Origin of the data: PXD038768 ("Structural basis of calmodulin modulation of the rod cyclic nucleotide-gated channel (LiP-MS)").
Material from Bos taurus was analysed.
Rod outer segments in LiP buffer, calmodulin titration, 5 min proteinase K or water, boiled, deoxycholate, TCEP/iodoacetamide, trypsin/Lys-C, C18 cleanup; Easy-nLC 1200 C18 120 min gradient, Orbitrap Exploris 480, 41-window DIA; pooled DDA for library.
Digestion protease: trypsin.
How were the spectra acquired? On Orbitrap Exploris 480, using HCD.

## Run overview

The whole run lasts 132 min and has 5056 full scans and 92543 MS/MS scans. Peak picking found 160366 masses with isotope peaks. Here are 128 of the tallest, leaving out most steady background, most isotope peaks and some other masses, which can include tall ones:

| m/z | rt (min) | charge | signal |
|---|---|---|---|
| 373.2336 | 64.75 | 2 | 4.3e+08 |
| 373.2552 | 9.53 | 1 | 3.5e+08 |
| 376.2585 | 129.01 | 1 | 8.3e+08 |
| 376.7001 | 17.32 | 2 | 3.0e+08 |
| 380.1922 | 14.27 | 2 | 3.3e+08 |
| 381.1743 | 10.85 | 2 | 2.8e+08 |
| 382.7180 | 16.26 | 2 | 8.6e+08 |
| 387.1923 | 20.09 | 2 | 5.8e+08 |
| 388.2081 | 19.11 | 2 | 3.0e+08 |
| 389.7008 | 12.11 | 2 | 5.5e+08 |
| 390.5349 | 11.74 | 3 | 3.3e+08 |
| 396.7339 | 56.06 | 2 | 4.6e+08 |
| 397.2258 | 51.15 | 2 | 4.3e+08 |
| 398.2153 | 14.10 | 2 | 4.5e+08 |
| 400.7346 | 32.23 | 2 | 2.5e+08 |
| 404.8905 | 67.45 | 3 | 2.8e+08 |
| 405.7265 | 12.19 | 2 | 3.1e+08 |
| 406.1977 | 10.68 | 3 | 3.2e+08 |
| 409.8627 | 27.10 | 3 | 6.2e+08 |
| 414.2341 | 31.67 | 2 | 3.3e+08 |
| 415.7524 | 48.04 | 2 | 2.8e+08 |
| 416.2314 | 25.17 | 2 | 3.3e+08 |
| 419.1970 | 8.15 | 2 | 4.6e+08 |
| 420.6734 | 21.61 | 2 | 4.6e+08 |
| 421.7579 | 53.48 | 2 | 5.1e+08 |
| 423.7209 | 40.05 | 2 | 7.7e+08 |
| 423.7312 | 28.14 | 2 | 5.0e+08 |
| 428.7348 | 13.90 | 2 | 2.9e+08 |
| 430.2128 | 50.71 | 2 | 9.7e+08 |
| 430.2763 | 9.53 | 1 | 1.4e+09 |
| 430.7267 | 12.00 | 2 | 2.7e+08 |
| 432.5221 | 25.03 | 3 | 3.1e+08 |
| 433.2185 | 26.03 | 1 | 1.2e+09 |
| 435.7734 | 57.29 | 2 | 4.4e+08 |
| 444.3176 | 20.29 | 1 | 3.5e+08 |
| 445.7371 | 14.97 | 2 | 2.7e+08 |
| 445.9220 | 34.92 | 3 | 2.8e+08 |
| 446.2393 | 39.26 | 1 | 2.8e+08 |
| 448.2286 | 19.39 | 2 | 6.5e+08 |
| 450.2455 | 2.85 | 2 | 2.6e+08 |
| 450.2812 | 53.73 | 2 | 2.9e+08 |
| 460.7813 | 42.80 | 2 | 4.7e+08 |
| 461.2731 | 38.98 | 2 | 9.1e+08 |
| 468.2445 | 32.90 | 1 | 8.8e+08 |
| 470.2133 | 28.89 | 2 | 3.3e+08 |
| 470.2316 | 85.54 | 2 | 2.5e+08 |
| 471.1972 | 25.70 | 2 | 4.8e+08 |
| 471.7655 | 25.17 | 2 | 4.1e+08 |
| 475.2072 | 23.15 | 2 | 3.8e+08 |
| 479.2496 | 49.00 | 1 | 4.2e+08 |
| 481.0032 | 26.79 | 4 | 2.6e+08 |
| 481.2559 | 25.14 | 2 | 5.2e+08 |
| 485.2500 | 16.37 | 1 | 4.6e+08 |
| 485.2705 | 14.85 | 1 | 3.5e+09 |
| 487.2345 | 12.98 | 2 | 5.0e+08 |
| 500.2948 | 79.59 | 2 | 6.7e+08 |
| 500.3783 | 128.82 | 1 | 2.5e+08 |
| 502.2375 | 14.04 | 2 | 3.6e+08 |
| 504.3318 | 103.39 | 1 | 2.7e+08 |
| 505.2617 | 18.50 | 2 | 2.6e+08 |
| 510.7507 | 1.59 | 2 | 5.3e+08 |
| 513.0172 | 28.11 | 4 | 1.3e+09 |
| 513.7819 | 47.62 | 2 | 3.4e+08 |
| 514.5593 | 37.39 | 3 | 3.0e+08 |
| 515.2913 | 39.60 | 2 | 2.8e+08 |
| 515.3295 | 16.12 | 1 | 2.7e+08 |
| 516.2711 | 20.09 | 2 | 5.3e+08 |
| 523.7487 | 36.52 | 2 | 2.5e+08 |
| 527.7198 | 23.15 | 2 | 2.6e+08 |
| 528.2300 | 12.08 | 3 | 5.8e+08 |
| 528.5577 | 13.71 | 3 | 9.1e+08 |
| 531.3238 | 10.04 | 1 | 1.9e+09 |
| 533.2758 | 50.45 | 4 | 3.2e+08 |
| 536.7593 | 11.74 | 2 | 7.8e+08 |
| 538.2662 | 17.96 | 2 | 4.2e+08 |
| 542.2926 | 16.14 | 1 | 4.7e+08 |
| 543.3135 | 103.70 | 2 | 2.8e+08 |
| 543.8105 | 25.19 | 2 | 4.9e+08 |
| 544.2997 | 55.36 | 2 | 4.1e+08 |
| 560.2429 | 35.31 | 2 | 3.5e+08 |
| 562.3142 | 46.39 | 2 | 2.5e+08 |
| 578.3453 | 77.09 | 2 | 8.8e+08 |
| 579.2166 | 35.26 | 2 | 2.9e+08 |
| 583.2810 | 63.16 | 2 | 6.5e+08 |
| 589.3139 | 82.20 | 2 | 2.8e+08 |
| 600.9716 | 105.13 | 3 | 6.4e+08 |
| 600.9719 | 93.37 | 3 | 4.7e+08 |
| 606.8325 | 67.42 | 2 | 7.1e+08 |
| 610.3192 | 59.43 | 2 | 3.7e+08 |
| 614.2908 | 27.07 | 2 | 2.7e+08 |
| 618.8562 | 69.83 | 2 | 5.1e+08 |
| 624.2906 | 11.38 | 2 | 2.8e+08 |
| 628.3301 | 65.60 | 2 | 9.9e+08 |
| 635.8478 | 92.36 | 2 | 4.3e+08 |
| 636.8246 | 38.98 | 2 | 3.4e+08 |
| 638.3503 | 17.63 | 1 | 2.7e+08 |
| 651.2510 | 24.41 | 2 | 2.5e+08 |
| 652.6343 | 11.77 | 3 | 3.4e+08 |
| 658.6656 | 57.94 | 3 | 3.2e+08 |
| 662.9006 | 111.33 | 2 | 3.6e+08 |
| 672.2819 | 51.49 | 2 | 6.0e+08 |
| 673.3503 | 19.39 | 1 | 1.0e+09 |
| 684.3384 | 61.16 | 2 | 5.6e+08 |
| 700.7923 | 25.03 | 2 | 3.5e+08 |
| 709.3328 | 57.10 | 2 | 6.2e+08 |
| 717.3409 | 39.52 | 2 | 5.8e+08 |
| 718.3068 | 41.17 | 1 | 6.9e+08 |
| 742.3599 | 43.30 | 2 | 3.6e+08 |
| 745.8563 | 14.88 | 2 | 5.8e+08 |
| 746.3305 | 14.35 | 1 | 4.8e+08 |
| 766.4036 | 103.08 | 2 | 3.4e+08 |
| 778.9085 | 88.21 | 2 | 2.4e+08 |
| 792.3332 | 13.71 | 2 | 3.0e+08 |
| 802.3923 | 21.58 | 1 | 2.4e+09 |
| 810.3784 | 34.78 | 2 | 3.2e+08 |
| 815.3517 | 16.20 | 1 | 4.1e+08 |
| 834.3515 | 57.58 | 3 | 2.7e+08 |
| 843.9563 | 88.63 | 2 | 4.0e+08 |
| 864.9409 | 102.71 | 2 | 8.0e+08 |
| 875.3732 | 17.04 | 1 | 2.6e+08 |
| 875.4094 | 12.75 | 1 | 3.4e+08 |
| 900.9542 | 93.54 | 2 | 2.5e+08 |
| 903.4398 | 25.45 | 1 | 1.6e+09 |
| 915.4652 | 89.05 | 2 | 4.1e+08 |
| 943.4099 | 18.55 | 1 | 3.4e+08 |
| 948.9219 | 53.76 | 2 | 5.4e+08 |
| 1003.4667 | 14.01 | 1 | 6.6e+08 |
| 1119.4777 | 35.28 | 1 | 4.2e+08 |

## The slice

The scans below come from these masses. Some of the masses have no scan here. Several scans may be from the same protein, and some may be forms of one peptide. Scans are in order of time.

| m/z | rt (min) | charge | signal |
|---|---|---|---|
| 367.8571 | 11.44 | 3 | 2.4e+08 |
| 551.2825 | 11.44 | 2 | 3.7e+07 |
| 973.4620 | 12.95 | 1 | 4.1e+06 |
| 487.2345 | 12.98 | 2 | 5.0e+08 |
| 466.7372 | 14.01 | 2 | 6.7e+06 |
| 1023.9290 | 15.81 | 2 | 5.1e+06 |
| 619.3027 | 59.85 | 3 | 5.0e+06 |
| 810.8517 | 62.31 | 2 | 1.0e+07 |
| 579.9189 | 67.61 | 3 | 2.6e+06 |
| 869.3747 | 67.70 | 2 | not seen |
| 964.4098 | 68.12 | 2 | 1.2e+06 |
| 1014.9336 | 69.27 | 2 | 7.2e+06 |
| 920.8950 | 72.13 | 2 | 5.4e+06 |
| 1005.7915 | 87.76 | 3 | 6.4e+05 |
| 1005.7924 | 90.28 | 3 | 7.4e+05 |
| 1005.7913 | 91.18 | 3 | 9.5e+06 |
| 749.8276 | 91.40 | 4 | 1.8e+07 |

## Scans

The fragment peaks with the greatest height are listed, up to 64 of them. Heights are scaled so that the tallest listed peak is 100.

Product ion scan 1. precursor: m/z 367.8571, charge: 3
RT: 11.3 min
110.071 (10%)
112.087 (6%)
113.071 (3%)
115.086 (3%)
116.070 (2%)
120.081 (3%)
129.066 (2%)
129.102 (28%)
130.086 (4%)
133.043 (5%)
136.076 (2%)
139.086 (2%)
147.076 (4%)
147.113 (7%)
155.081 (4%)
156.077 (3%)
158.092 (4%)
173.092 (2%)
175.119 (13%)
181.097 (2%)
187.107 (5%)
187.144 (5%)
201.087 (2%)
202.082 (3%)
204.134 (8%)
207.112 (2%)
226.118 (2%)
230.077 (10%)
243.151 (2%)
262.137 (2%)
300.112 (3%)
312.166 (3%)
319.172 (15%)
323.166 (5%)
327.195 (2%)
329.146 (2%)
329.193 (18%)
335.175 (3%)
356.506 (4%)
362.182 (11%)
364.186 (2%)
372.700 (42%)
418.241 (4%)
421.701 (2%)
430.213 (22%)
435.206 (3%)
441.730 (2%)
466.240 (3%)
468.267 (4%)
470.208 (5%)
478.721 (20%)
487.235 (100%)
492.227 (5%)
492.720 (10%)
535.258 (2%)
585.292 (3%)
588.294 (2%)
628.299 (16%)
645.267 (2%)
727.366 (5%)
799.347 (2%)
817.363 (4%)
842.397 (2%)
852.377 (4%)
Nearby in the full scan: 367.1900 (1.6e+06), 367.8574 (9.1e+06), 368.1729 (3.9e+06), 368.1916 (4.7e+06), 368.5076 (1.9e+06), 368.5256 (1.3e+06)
Likeliest peptide: KNDVC(+57.02)RPGR
Confidence in the match: 99%
Other contenders: none close
From: Sodium/potassium-transporting ATPase subunit beta-2 (ATP1B2, Q28030)
Assignments: immonium R-17 (112.087); b2-18^2 (113.071); immonium C(cam) (133.043); internal PG (155.081); y1-17 (158.092); y1 (175.119); internal ND-28 (202.082); b2-17 (226.118); internal ND (230.077); y4^2 (243.151); y3-17 (312.166); y5^2 (323.166); internal NDV (329.146); y3 (329.193); p-17^3 (362.182); y6-17^2 (364.186); y6^2 (372.700); y7-17^2 (421.701); y7^2 (430.213); y4-17 (468.267); y8-17^2 (478.721); y8^2 (487.235); y5-17 (628.299); y6-17 (727.366); y7-17 (842.397)

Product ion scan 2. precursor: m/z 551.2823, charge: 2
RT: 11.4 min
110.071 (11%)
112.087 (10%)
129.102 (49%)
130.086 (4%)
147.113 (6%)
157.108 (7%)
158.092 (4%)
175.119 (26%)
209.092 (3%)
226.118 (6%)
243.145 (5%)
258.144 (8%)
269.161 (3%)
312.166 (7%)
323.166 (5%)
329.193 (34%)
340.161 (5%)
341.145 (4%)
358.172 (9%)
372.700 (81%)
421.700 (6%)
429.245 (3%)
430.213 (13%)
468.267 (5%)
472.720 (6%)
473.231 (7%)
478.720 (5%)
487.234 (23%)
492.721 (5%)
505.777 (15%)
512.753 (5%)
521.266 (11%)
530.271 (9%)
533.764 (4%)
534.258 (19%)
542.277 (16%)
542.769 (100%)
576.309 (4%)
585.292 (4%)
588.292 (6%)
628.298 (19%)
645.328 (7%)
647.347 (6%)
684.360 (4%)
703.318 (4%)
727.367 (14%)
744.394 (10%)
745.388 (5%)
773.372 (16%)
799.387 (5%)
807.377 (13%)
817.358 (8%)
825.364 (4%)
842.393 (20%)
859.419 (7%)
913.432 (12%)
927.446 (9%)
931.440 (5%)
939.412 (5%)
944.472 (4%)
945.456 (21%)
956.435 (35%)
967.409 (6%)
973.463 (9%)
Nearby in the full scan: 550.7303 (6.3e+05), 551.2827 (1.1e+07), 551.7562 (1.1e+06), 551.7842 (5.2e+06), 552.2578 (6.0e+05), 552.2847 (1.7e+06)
Same neutral mass as scan 1, at another charge and at about the same time. Recurring here: that scan's y1, y3, y5^2, y6^2, y7^2 and y8^2.
Likeliest peptide: KNDVC(+57.02)RPGR
Confidence in the match: 99%
Other contenders: none close
From: Sodium/potassium-transporting ATPase subunit beta-2 (ATP1B2, Q28030)
Assignments: immonium R-17 (112.087); y1-18 (157.108); y1-17 (158.092); y1 (175.119); b2-17 (226.118); b2 (243.145); y3-17 (312.166); y5^2 (323.166); y3 (329.193); b3-18 (340.161); b3-17 (341.145); b3 (358.172); y6^2 (372.700); y7-17^2 (421.700); y7^2 (430.213); y4-17 (468.267); y8-17^2 (478.720); y8^2 (487.234); p-18^2 (542.277); p-17^2 (542.769); y5-17 (628.298); y5 (645.328); y6-17 (727.367); y6 (744.394); b6 (773.372); y7-17 (842.393); y7 (859.419); b8 (927.446); y8-17 (956.435); y8 (973.463)

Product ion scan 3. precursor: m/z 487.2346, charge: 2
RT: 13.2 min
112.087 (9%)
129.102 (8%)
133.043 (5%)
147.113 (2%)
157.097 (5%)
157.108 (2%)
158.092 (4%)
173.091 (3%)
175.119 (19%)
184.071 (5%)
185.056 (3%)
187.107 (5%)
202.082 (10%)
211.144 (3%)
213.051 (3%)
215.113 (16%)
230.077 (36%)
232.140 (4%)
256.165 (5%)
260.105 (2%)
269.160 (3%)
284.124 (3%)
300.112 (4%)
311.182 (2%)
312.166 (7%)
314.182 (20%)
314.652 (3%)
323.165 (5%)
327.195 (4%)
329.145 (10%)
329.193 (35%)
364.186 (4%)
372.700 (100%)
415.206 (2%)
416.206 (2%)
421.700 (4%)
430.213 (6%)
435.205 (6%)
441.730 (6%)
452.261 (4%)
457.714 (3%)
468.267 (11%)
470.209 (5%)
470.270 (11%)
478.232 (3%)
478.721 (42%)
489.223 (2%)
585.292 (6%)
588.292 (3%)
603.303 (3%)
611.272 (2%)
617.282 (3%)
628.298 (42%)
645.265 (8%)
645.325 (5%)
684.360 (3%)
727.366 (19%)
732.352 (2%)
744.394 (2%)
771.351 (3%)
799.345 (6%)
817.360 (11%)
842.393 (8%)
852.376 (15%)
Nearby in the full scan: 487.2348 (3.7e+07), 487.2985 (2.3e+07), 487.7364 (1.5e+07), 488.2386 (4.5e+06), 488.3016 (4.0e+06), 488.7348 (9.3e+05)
Against scan 1, this peptide measures about 128.09 Da lighter. Shared peaks include scan 1's y1, y3, y5^2, y6^2 and y7^2.
Likeliest peptide: NDVC(+57.02)RPGR
Confidence in the match: 99%
Other contenders: none close
From: Sodium/potassium-transporting ATPase subunit beta-2 (ATP1B2, Q28030)
Assignments: immonium R-17 (112.087); immonium C(cam) (133.043); y1-18 (157.108); y1-17 (158.092); y1 (175.119); a2 (202.082); b2-17 (213.051); y2-17 (215.113); b2 (230.077); y2 (232.140); internal VC(+57.02) (260.105); y3-18 (311.182); y3-17 (312.166); y5-17^2 (314.652); y5^2 (323.165); b3 (329.145); y3 (329.193); y6-17^2 (364.186); y6^2 (372.700); internal VC(+57.02)R (416.206); y7-17^2 (421.700); y7^2 (430.213); y4-17 (468.267); p-18^2 (478.232); p-17^2 (478.721); y5-17 (628.298); y5 (645.325); y6-17 (727.366); y6 (744.394); a7 (771.351); b7 (799.345); y7-17 (842.393)

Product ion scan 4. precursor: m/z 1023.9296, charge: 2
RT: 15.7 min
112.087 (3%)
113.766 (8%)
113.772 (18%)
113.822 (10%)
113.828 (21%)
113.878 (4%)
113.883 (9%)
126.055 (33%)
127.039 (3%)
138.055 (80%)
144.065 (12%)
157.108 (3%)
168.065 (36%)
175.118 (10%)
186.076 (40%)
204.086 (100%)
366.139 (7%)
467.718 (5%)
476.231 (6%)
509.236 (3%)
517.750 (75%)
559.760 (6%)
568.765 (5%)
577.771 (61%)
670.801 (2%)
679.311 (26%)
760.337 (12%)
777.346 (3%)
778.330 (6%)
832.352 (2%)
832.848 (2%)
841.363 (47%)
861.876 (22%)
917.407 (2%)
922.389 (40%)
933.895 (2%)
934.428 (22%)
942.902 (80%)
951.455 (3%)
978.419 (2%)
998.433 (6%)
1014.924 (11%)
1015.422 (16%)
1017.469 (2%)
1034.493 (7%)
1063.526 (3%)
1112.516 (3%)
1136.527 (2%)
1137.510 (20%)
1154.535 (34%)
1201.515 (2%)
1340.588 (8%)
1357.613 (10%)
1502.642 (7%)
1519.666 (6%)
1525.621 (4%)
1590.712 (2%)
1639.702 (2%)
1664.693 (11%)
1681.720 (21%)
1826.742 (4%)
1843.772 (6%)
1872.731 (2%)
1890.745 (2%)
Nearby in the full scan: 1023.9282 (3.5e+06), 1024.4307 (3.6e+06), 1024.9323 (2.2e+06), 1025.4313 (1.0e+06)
Likeliest peptide: unassigned

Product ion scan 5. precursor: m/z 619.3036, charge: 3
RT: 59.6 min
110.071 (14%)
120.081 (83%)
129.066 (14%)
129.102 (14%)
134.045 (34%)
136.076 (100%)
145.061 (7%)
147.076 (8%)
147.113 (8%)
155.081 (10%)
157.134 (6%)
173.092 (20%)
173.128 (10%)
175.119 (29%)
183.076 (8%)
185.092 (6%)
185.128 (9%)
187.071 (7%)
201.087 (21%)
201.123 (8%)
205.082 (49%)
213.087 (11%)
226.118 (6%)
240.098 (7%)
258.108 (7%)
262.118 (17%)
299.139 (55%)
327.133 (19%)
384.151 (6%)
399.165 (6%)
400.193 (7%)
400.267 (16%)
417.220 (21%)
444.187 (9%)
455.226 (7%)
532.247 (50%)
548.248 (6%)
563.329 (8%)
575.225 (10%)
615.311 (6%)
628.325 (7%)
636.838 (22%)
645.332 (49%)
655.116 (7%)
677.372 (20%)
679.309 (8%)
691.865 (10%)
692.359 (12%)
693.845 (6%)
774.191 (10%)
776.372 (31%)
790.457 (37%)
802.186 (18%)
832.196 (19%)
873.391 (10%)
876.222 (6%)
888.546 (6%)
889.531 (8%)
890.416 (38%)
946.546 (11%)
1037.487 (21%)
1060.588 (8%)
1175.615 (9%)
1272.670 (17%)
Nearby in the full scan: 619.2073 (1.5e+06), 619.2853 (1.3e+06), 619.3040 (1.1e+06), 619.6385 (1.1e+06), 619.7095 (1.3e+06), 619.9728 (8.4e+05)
Likeliest peptide: YYEQPDNGVLNYPKR
Confidence in the match: 99%
Other contenders: none close
From: Sodium/potassium-transporting ATPase subunit beta-2 (ATP1B2, Q28030)
Assignments: immonium Y (136.076); y1 (175.119); a2 (299.139); b2 (327.133); internal PDNG (384.151); y3 (400.267); y4 (563.329); y11-17^2 (628.325); y11^2 (636.838); y5 (677.372); y12-18^2 (691.865); y12-17^2 (692.359); y6 (790.457); y7 (889.531); y8 (946.546); y9 (1060.588); y10 (1175.615); y11 (1272.670)
Probable co-eluting peptide: EAFNMIDQNR, charge 2, m/z 619.29; its peaks: b2 (201.087); y3 (417.220); y4 (532.247); y5 (645.332); y6 (776.372); y7 (890.416); y8 (1037.487)

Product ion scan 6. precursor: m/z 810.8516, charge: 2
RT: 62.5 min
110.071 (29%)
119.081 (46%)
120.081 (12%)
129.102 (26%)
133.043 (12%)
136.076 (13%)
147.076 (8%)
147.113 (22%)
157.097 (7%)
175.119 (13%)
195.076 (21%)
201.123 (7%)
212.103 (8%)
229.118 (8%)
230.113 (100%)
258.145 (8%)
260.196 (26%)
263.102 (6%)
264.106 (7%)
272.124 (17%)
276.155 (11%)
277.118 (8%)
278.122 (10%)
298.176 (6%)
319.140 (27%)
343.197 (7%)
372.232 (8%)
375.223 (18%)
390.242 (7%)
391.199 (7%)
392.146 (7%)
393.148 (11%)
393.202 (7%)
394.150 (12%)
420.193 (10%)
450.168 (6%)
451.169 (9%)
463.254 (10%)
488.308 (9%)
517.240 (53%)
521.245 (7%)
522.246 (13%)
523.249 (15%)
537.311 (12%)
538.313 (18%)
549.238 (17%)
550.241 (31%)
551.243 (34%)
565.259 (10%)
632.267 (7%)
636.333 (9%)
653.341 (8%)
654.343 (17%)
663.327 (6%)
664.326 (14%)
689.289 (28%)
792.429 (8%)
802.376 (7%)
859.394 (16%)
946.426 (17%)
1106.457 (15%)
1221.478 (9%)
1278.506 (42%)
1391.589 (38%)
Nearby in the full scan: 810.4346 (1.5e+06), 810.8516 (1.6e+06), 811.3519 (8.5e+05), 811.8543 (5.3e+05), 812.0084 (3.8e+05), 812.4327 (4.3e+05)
Likeliest peptide: TQLGDC(+57.02)SGIGDPTHY
Confidence in the match: 99%
Other contenders: none close
From: Sodium/potassium-transporting ATPase subunit beta-2 (ATP1B2, Q28030)
Assignments: immonium H (110.071); immonium C(cam) (133.043); immonium Y (136.076); b2-18 (212.103); b2 (230.113); internal SGI (258.145); y2 (319.140); b3 (343.197); y4 (517.240); y5 (632.267); y6 (689.289); y7 (802.376); y8 (859.394); y9 (946.426); y10 (1106.457); y11 (1221.478); y12 (1278.506); y13 (1391.589)

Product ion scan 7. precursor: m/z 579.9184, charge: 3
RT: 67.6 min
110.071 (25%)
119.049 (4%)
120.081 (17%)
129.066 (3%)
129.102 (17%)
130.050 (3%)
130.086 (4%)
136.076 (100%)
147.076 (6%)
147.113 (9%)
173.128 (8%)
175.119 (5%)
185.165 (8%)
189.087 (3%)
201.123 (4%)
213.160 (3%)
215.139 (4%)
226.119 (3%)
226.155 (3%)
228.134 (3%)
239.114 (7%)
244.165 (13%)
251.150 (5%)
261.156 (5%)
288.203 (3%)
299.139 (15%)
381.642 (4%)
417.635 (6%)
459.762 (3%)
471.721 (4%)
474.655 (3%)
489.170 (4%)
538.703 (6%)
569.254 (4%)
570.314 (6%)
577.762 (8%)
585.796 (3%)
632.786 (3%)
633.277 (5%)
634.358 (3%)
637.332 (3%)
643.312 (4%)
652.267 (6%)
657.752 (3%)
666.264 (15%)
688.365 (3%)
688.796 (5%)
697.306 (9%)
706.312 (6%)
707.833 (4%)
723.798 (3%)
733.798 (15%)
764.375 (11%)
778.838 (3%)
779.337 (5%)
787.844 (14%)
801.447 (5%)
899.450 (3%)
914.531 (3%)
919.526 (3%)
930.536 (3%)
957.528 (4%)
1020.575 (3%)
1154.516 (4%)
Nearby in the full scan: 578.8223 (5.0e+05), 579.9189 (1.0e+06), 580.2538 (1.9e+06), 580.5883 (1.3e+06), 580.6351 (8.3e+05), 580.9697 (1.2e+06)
Likeliest peptide: YYEQPDNGVLNYPK and a calcium ion in place of two protons (+37.947 Da), position not fixed by the fragments
Confidence in the match: 40%
Other contenders: none close
From: Sodium/potassium-transporting ATPase subunit beta-2 (ATP1B2, Q28030), if the peptide is right
Assignments: y1-18 (129.102); y1-17 (130.086); immonium Y (136.076); y1 (147.113); internal VL-28 (185.165); internal VL (213.160); internal QP (226.119); y2-18 (226.155); internal LN (228.134); y2 (244.165); a2 (299.139); y10-17^2 (569.254); y10^2 (577.762); y11-18^2 (632.786); y11-17^2 (633.277); y5 (634.358); y12-18^2 (697.306); y12^2 (706.312); y13-18^2 (778.838); y13-17^2 (779.337); y13^2 (787.844); y10 (1154.516)

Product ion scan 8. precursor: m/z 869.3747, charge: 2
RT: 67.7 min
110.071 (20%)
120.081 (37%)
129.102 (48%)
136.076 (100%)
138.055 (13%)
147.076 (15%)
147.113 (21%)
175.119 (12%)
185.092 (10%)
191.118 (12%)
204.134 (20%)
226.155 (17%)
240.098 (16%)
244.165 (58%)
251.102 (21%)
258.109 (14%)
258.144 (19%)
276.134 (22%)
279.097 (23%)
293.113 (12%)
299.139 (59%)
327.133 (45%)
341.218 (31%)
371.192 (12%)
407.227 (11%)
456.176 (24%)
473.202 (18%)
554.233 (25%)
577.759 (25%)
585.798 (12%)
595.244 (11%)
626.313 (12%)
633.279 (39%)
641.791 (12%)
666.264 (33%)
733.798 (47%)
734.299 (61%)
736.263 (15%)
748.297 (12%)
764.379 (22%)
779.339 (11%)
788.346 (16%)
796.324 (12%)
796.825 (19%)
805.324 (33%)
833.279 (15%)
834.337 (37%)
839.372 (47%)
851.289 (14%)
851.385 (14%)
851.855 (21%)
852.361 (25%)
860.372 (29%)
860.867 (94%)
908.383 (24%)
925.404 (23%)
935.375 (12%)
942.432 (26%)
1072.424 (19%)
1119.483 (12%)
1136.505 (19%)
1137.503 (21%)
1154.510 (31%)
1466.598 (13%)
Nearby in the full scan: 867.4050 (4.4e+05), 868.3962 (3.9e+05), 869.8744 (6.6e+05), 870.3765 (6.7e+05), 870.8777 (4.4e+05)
Likeliest peptide: no reliable match

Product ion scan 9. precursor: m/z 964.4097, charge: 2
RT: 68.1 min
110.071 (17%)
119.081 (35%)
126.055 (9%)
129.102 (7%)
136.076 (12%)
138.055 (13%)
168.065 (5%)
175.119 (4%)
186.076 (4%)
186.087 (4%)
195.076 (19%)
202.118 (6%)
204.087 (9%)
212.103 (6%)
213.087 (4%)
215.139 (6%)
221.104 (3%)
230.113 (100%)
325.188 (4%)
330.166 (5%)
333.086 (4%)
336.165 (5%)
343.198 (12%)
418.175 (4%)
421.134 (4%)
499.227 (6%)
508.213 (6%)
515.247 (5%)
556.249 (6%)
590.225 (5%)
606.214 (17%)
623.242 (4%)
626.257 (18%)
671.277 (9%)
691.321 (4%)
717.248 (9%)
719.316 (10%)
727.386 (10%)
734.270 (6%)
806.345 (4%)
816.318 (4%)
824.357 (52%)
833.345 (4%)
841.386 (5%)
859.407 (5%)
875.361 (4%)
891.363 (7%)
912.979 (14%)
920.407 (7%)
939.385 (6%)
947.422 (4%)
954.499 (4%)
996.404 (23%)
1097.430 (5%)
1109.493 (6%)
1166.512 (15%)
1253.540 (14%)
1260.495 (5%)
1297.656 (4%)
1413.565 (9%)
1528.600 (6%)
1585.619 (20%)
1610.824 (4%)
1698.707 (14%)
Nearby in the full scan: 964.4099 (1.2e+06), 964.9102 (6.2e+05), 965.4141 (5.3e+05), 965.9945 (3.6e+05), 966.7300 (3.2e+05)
Compared with scan 6, the neutral mass is about 307.12 Da heavier. Shared peaks include scan 6's b2 and b3. Moved by the same mass: that scan's y2 to 626.257 (y5 here), y4 to 824.357 (y7 here), y5 to 939.385 (y8 here), y6 to 996.404 (y9 here), y7 to 1109.493 (y10 here).
Likeliest peptide: TQLGDC(+57.02)SGIGDPTHYGYS
Confidence in the match: 99%
Other contenders: none close
From: Sodium/potassium-transporting ATPase subunit beta-2 (ATP1B2, Q28030)
Assignments: immonium H (110.071); immonium Y (136.076); a2 (202.118); b2-18 (212.103); b2-17 (213.087); b2 (230.113); b3-18 (325.188); internal GDC(+57.02) (333.086); internal PTH (336.165); b3 (343.198); internal C(+57.02)SGI (418.175); internal PTHY (499.227); b5 (515.247); internal PTHYG (556.249); y5 (626.257); internal PTHYGY (719.316); y7-18 (806.345); y7 (824.357); y8 (939.385); y9 (996.404); y10 (1109.493); y11 (1166.512); y12 (1253.540); y13 (1413.565); y14 (1528.600); y15 (1585.619); y16 (1698.707)

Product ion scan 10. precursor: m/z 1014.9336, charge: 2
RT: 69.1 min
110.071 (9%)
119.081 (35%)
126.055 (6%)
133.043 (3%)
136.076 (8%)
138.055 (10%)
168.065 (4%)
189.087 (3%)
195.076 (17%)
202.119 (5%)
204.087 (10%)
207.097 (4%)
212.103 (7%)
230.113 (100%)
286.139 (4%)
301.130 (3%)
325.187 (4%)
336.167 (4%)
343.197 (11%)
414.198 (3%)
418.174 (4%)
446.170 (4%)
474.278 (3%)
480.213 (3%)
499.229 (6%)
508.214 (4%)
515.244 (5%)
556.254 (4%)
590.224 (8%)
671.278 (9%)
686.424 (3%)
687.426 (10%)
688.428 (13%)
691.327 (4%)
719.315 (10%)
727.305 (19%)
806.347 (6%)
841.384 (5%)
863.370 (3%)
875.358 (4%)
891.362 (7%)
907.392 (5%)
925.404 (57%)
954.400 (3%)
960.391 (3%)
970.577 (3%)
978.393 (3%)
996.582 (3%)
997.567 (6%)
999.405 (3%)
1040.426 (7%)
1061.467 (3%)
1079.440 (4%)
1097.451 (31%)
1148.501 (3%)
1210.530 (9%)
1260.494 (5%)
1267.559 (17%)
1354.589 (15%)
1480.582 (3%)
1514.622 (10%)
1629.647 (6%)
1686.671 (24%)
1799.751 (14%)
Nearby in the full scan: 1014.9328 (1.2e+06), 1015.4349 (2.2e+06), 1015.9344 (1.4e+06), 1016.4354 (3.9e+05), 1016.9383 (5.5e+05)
Against scan 9, this peptide measures about 101.05 Da heavier. The peaks in common include scan 9's b2, b3 and b5. Moved by the same mass: that scan's y5 to 727.305 (y6 here), y7 to 925.404 (y8 here), y8 to 1040.426 (y9 here), y9 to 1097.451 (y10 here), y10 to 1210.530 (y11 here).
Likeliest peptide: TQLGDC(+57.02)SGIGDPTHYGYST
Confidence in the match: 99%
Other contenders: none close
From: Sodium/potassium-transporting ATPase subunit beta-2 (ATP1B2, Q28030)
Assignments: immonium H (110.071); immonium C(cam) (133.043); immonium Y (136.076); y2-18 (189.087); a2 (202.119); y2 (207.097); b2-18 (212.103); b2 (230.113); internal LGD (286.139); internal HY (301.130); b3-18 (325.187); internal PTH (336.167); b3 (343.197); internal QLGD (414.198); internal C(+57.02)SGI (418.174); internal LGDC(+57.02) (446.170); internal PTHY (499.229); b5 (515.244); internal PTHYG (556.254); internal PTHYGY (719.315); y6 (727.305); y8-18 (907.392); y8 (925.404); y9 (1040.426); y10-18 (1079.440); y10 (1097.451); y11 (1210.530); y12 (1267.559); y13 (1354.589); y14 (1514.622); y15 (1629.647); y16 (1686.671); y17 (1799.751)

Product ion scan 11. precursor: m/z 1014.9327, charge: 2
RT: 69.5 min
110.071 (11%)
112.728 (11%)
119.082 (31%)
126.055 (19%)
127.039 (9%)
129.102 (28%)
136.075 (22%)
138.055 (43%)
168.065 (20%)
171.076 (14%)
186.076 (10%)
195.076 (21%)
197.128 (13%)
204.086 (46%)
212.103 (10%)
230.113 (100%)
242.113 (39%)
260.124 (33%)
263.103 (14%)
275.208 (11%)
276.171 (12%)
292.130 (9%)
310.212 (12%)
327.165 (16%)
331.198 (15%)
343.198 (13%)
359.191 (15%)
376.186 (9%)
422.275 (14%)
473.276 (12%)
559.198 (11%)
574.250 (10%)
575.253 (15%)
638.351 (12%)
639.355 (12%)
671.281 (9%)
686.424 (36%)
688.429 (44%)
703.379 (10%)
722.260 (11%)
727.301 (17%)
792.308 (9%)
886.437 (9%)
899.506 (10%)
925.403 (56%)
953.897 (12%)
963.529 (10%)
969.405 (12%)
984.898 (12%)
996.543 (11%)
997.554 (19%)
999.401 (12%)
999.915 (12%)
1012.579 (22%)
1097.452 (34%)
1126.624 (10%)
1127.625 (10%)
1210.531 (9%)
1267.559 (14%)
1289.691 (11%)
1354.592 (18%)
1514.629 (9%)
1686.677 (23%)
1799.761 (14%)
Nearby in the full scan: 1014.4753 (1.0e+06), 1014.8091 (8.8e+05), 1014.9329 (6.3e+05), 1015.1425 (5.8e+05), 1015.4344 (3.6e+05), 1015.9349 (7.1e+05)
Same precursor as scan 10 and at about the same time. Shared peaks include that scan's y8, y10, y11, y12, y13, y14, y16 and y17.
Likeliest peptide: TQLGDC(+57.02)SGIGDPTHYGYST
Confidence in the match: 99%
Other contenders: none close
From: Sodium/potassium-transporting ATPase subunit beta-2 (ATP1B2, Q28030)
Assignments: immonium H (110.071); immonium Y (136.075); b2-18 (212.103); b2 (230.113); b3 (343.198); y6 (727.301); y8 (925.403); y10 (1097.452); y11 (1210.531); y12 (1267.559); y13 (1354.592); y14 (1514.629); y16 (1686.677); y17 (1799.761)

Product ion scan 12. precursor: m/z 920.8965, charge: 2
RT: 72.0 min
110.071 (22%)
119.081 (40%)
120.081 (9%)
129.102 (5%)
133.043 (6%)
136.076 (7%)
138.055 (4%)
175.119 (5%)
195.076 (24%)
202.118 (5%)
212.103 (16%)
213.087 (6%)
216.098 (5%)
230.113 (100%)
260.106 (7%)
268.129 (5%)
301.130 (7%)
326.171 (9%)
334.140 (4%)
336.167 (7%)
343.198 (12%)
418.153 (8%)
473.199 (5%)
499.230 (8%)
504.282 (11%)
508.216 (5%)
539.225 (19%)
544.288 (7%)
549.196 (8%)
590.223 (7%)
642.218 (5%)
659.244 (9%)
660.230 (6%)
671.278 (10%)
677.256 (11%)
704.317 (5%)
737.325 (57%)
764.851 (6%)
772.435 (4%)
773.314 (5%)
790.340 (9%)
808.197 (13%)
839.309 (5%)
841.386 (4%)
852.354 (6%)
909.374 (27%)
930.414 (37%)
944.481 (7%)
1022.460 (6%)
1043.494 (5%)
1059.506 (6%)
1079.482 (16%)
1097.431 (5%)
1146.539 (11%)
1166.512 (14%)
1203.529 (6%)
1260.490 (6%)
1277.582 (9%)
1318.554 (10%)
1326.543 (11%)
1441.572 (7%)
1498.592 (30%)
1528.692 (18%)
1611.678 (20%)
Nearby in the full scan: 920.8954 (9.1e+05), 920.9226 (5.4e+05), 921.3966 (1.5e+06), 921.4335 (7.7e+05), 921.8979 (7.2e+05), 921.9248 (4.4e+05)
Compared with scan 9, the neutral mass is about 87.03 Da lighter. The peaks in common include scan 9's b2 and b3. Moved by the same mass: scan 9's y5 to 539.225 (y4 here), y7 to 737.325 (y6 here), y8 to 852.354 (y7 here), y9 to 909.374 (y8 here), y10 to 1022.460 (y9 here).
Likeliest peptide: TQLGDC(+57.02)SGIGDPTHYGY
Confidence in the match: 99%
Other contenders: none close
From: Sodium/potassium-transporting ATPase subunit beta-2 (ATP1B2, Q28030)
Assignments: immonium H (110.071); immonium C(cam) (133.043); immonium Y (136.076); a2 (202.118); b2-18 (212.103); b2-17 (213.087); b2 (230.113); internal HY (301.130); b3-17 (326.171); internal PTH (336.167); b3 (343.198); internal PTHY (499.230); y4 (539.225); y6 (737.325); y7 (852.354); y8 (909.374); y9 (1022.460); y10 (1079.482); y11 (1166.512); y12 (1326.543); y13 (1441.572); y14 (1498.592); y15 (1611.678)

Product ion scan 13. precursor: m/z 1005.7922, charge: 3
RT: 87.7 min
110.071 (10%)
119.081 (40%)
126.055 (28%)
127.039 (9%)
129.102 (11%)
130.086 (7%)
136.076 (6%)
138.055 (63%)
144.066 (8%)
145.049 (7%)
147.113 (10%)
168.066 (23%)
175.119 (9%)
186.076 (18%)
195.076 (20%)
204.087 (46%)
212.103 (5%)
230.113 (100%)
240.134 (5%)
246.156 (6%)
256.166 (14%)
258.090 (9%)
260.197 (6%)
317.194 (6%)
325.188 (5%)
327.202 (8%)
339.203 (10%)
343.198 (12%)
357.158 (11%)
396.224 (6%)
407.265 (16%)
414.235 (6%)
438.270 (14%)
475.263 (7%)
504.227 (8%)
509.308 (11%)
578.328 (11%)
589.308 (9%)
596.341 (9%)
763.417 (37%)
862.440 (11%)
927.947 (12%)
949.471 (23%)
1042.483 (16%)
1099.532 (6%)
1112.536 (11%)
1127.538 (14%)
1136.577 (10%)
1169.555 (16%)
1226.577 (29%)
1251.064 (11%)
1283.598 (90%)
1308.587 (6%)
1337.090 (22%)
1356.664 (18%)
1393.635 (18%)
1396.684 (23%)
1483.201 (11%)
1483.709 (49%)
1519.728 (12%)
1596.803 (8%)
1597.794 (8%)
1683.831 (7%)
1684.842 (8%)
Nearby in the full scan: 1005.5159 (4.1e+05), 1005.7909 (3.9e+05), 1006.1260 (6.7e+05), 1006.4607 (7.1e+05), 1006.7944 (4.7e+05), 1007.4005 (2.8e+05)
Likeliest peptide: TQLGDC(+57.02)SGIGD(+57.02)PTHYGYSTGQPC(+57.02)VFIK
Confidence in the match: 55%
Other contenders: TQLGDC(+57.02)SGIGDPTH(+57.02)YGYSTGQPC(+57.02)VFIK - 20%
From: Sodium/potassium-transporting ATPase subunit beta-2 (ATP1B2, Q28030), if the peptide is right
Assignments, taking the likeliest candidate: immonium H (110.071); y1-18 (129.102); y1-17 (130.086); immonium Y (136.076); y1 (147.113); b2-18 (212.103); b2 (230.113); y2 (260.197); b3-18 (325.188); b3 (343.198); internal PC(+57.02)V (357.158); y3 (407.265); internal PC(+57.02)VF (504.227); y6 (763.417); y16^2 (927.947); y18^2 (1042.483); y20^2 (1127.538); y10 (1136.577); y22^2 (1251.064); y23^2 (1308.587); y24^2 (1337.090); y12 (1356.664); y25^2 (1393.635); y13 (1519.728)

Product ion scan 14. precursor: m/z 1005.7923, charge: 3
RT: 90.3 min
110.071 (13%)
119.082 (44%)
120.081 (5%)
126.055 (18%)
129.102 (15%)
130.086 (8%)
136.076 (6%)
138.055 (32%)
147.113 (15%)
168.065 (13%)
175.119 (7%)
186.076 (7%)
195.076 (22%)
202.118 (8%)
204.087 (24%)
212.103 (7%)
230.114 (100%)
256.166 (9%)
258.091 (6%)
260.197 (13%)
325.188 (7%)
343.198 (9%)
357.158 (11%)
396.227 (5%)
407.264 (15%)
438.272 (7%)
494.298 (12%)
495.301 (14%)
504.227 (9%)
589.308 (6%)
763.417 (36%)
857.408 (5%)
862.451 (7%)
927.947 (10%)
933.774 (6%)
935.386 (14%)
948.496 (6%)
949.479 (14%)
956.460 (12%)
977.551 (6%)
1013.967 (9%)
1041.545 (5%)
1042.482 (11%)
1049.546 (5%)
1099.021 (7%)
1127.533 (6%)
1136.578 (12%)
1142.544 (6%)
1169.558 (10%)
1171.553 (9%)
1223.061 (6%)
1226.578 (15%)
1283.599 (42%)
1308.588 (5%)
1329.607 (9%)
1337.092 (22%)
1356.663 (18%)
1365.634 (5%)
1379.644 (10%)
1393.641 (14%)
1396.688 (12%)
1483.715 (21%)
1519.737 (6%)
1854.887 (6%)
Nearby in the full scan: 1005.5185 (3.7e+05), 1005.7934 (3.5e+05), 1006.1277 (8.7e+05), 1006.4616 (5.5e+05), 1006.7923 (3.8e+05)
Likeliest peptide: TQLGDC(+57.02)SGIGDPTH(+57.02)YGYSTGQPC(+57.02)VFIK
Confidence in the match: 65%
Other contenders: TQLGDC(+57.02)SGIGD(+57.02)PTHYGYSTGQPC(+57.02)VFIK - 5%
From: Sodium/potassium-transporting ATPase subunit beta-2 (ATP1B2, Q28030), if the peptide is right
Assignments, taking the likeliest candidate: immonium H (110.071); immonium F (120.081); y1-18 (129.102); y1-17 (130.086); immonium Y (136.076); y1 (147.113); a2 (202.118); b2-18 (212.103); b2 (230.114); internal PC(+57.02) (258.091); y2 (260.197); b3-18 (325.188); b3 (343.198); internal PC(+57.02)V (357.158); y3 (407.264); internal PC(+57.02)VF (504.227); y6 (763.417); y14^2 (857.408); y8 (948.496); y16^2 (956.460); y17^2 (1013.967); y18^2 (1042.482); y9 (1049.546); y19^2 (1099.021); y20^2 (1127.533); y10 (1136.578); y23^2 (1308.588); y24^2 (1337.092); y12 (1356.663); y25^2 (1393.641); y13 (1519.737)

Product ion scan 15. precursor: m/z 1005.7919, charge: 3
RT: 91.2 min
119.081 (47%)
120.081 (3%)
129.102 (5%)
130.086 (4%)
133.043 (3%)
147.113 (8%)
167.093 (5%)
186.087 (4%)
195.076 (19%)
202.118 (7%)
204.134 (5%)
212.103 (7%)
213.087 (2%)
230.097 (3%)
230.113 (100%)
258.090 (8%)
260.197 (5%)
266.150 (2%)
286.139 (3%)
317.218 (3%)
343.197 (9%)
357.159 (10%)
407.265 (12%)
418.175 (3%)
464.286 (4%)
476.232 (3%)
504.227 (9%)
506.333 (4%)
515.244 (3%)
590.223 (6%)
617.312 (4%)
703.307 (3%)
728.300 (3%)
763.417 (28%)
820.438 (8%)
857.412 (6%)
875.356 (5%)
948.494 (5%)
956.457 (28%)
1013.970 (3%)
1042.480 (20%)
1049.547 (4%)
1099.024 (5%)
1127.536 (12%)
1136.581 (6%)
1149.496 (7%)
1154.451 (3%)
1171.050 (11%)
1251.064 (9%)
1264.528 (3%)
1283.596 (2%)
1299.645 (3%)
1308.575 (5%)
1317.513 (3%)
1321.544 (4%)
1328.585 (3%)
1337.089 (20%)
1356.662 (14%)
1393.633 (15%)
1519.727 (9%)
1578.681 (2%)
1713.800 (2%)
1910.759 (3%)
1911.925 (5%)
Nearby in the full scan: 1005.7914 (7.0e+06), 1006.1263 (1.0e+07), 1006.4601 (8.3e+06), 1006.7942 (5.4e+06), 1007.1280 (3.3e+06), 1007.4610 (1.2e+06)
Compared with scan 10, the neutral mass is about 986.50 Da heavier. The peaks in common include that scan's b2, b3 and b5. Moved by the same mass: that scan's y6 to 1713.800 (y14 here).
Likeliest peptide: TQLGDC(+57.02)SGIGDPTH(+57.02)YGYSTGQPC(+57.02)VFIK
Confidence in the match: 90%
Other contenders: none close
From: Sodium/potassium-transporting ATPase subunit beta-2 (ATP1B2, Q28030)
Assignments: immonium F (120.081); y1-18 (129.102); y1-17 (130.086); immonium C(cam) (133.043); y1 (147.113); internal GQ (186.087); a2 (202.118); y3^2 (204.134); b2-18 (212.103); b2-17 (213.087); internal PC(+57.02)-28 (230.097); b2 (230.113); internal PC(+57.02) (258.090); y2 (260.197); internal LGD (286.139); b3 (343.197); internal PC(+57.02)V (357.159); y3 (407.265); internal C(+57.02)SGI (418.175); internal PC(+57.02)VF (504.227); y4 (506.333); b5 (515.244); internal PC(+57.02)VFI (617.312); y6 (763.417); y14^2 (857.412); y8 (948.494); y16^2 (956.457); y17^2 (1013.970); y18^2 (1042.480); y9 (1049.547); y19^2 (1099.024); y20^2 (1127.536); y10 (1136.581); y21^2 (1171.050); y22^2 (1251.064); y11 (1299.645); y23^2 (1308.575); y24-17^2 (1328.585); y24^2 (1337.089); y12 (1356.662); y25^2 (1393.633); y13 (1519.727); y14 (1713.800)

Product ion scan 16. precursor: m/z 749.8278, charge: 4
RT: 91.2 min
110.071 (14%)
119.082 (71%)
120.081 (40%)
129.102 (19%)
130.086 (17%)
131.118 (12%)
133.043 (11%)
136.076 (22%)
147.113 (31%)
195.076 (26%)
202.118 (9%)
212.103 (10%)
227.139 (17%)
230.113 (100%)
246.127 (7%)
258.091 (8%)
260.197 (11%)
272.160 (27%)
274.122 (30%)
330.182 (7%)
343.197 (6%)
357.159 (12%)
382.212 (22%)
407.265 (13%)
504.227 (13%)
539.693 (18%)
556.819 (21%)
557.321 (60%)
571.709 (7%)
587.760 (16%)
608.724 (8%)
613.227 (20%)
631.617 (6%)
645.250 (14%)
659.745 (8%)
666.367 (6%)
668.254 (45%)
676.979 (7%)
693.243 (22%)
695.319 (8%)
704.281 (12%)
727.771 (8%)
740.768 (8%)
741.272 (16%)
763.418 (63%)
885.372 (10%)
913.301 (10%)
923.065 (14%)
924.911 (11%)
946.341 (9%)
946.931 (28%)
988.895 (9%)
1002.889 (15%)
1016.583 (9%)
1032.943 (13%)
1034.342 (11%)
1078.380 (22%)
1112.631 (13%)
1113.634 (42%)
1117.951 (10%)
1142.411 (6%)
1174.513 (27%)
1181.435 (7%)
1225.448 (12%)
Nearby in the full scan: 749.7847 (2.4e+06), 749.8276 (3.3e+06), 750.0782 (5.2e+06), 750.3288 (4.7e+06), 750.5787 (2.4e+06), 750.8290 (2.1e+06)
Likeliest peptide: unknown

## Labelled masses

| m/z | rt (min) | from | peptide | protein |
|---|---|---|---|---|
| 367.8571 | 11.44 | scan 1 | KNDVC(+57.02)RPGR | ATP1B2 |
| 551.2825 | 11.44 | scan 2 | KNDVC(+57.02)RPGR | ATP1B2 |
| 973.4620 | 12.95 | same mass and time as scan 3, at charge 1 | NDVC(+57.02)RPGR | ATP1B2 |
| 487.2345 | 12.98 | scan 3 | NDVC(+57.02)RPGR | ATP1B2 |
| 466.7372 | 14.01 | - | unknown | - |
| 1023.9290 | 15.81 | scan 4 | unknown | - |
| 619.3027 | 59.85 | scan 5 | YYEQPDNGVLNYPKR | ATP1B2 |
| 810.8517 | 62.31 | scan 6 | TQLGDC(+57.02)SGIGDPTHY | ATP1B2 |
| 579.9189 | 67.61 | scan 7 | YYEQPDNGVLNYPK with a calcium ion in place of two protons (+37.947 Da) (unlocalised) (only a guess) | ATP1B2, if the peptide is right |
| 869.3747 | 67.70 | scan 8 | unknown | - |
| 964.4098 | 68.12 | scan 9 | TQLGDC(+57.02)SGIGDPTHYGYS | ATP1B2 |
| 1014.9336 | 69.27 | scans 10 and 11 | TQLGDC(+57.02)SGIGDPTHYGYST | ATP1B2 |
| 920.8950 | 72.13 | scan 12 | TQLGDC(+57.02)SGIGDPTHYGY | ATP1B2 |
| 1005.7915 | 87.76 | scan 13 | TQLGDC(+57.02)SGIGD(+57.02)PTHYGYSTGQPC(+57.02)VFIK (uncertain) | ATP1B2, if the peptide is right |
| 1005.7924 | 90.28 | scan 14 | TQLGDC(+57.02)SGIGDPTH(+57.02)YGYSTGQPC(+57.02)VFIK (uncertain) | ATP1B2, if the peptide is right |
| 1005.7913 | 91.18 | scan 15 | TQLGDC(+57.02)SGIGDPTH(+57.02)YGYSTGQPC(+57.02)VFIK | ATP1B2 |
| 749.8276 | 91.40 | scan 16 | unknown | - |

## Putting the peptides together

- Scans 1, 2, 3, 5, 6, 9, 10, 11, 12 and 15: 8 peptides of Sodium/potassium-transporting ATPase subunit beta-2 (ATP1B2, Q28030). These scans cover residues 125-148 and 155-181 of its 290 residues. Scans 7, 13 and 14 may belong here too.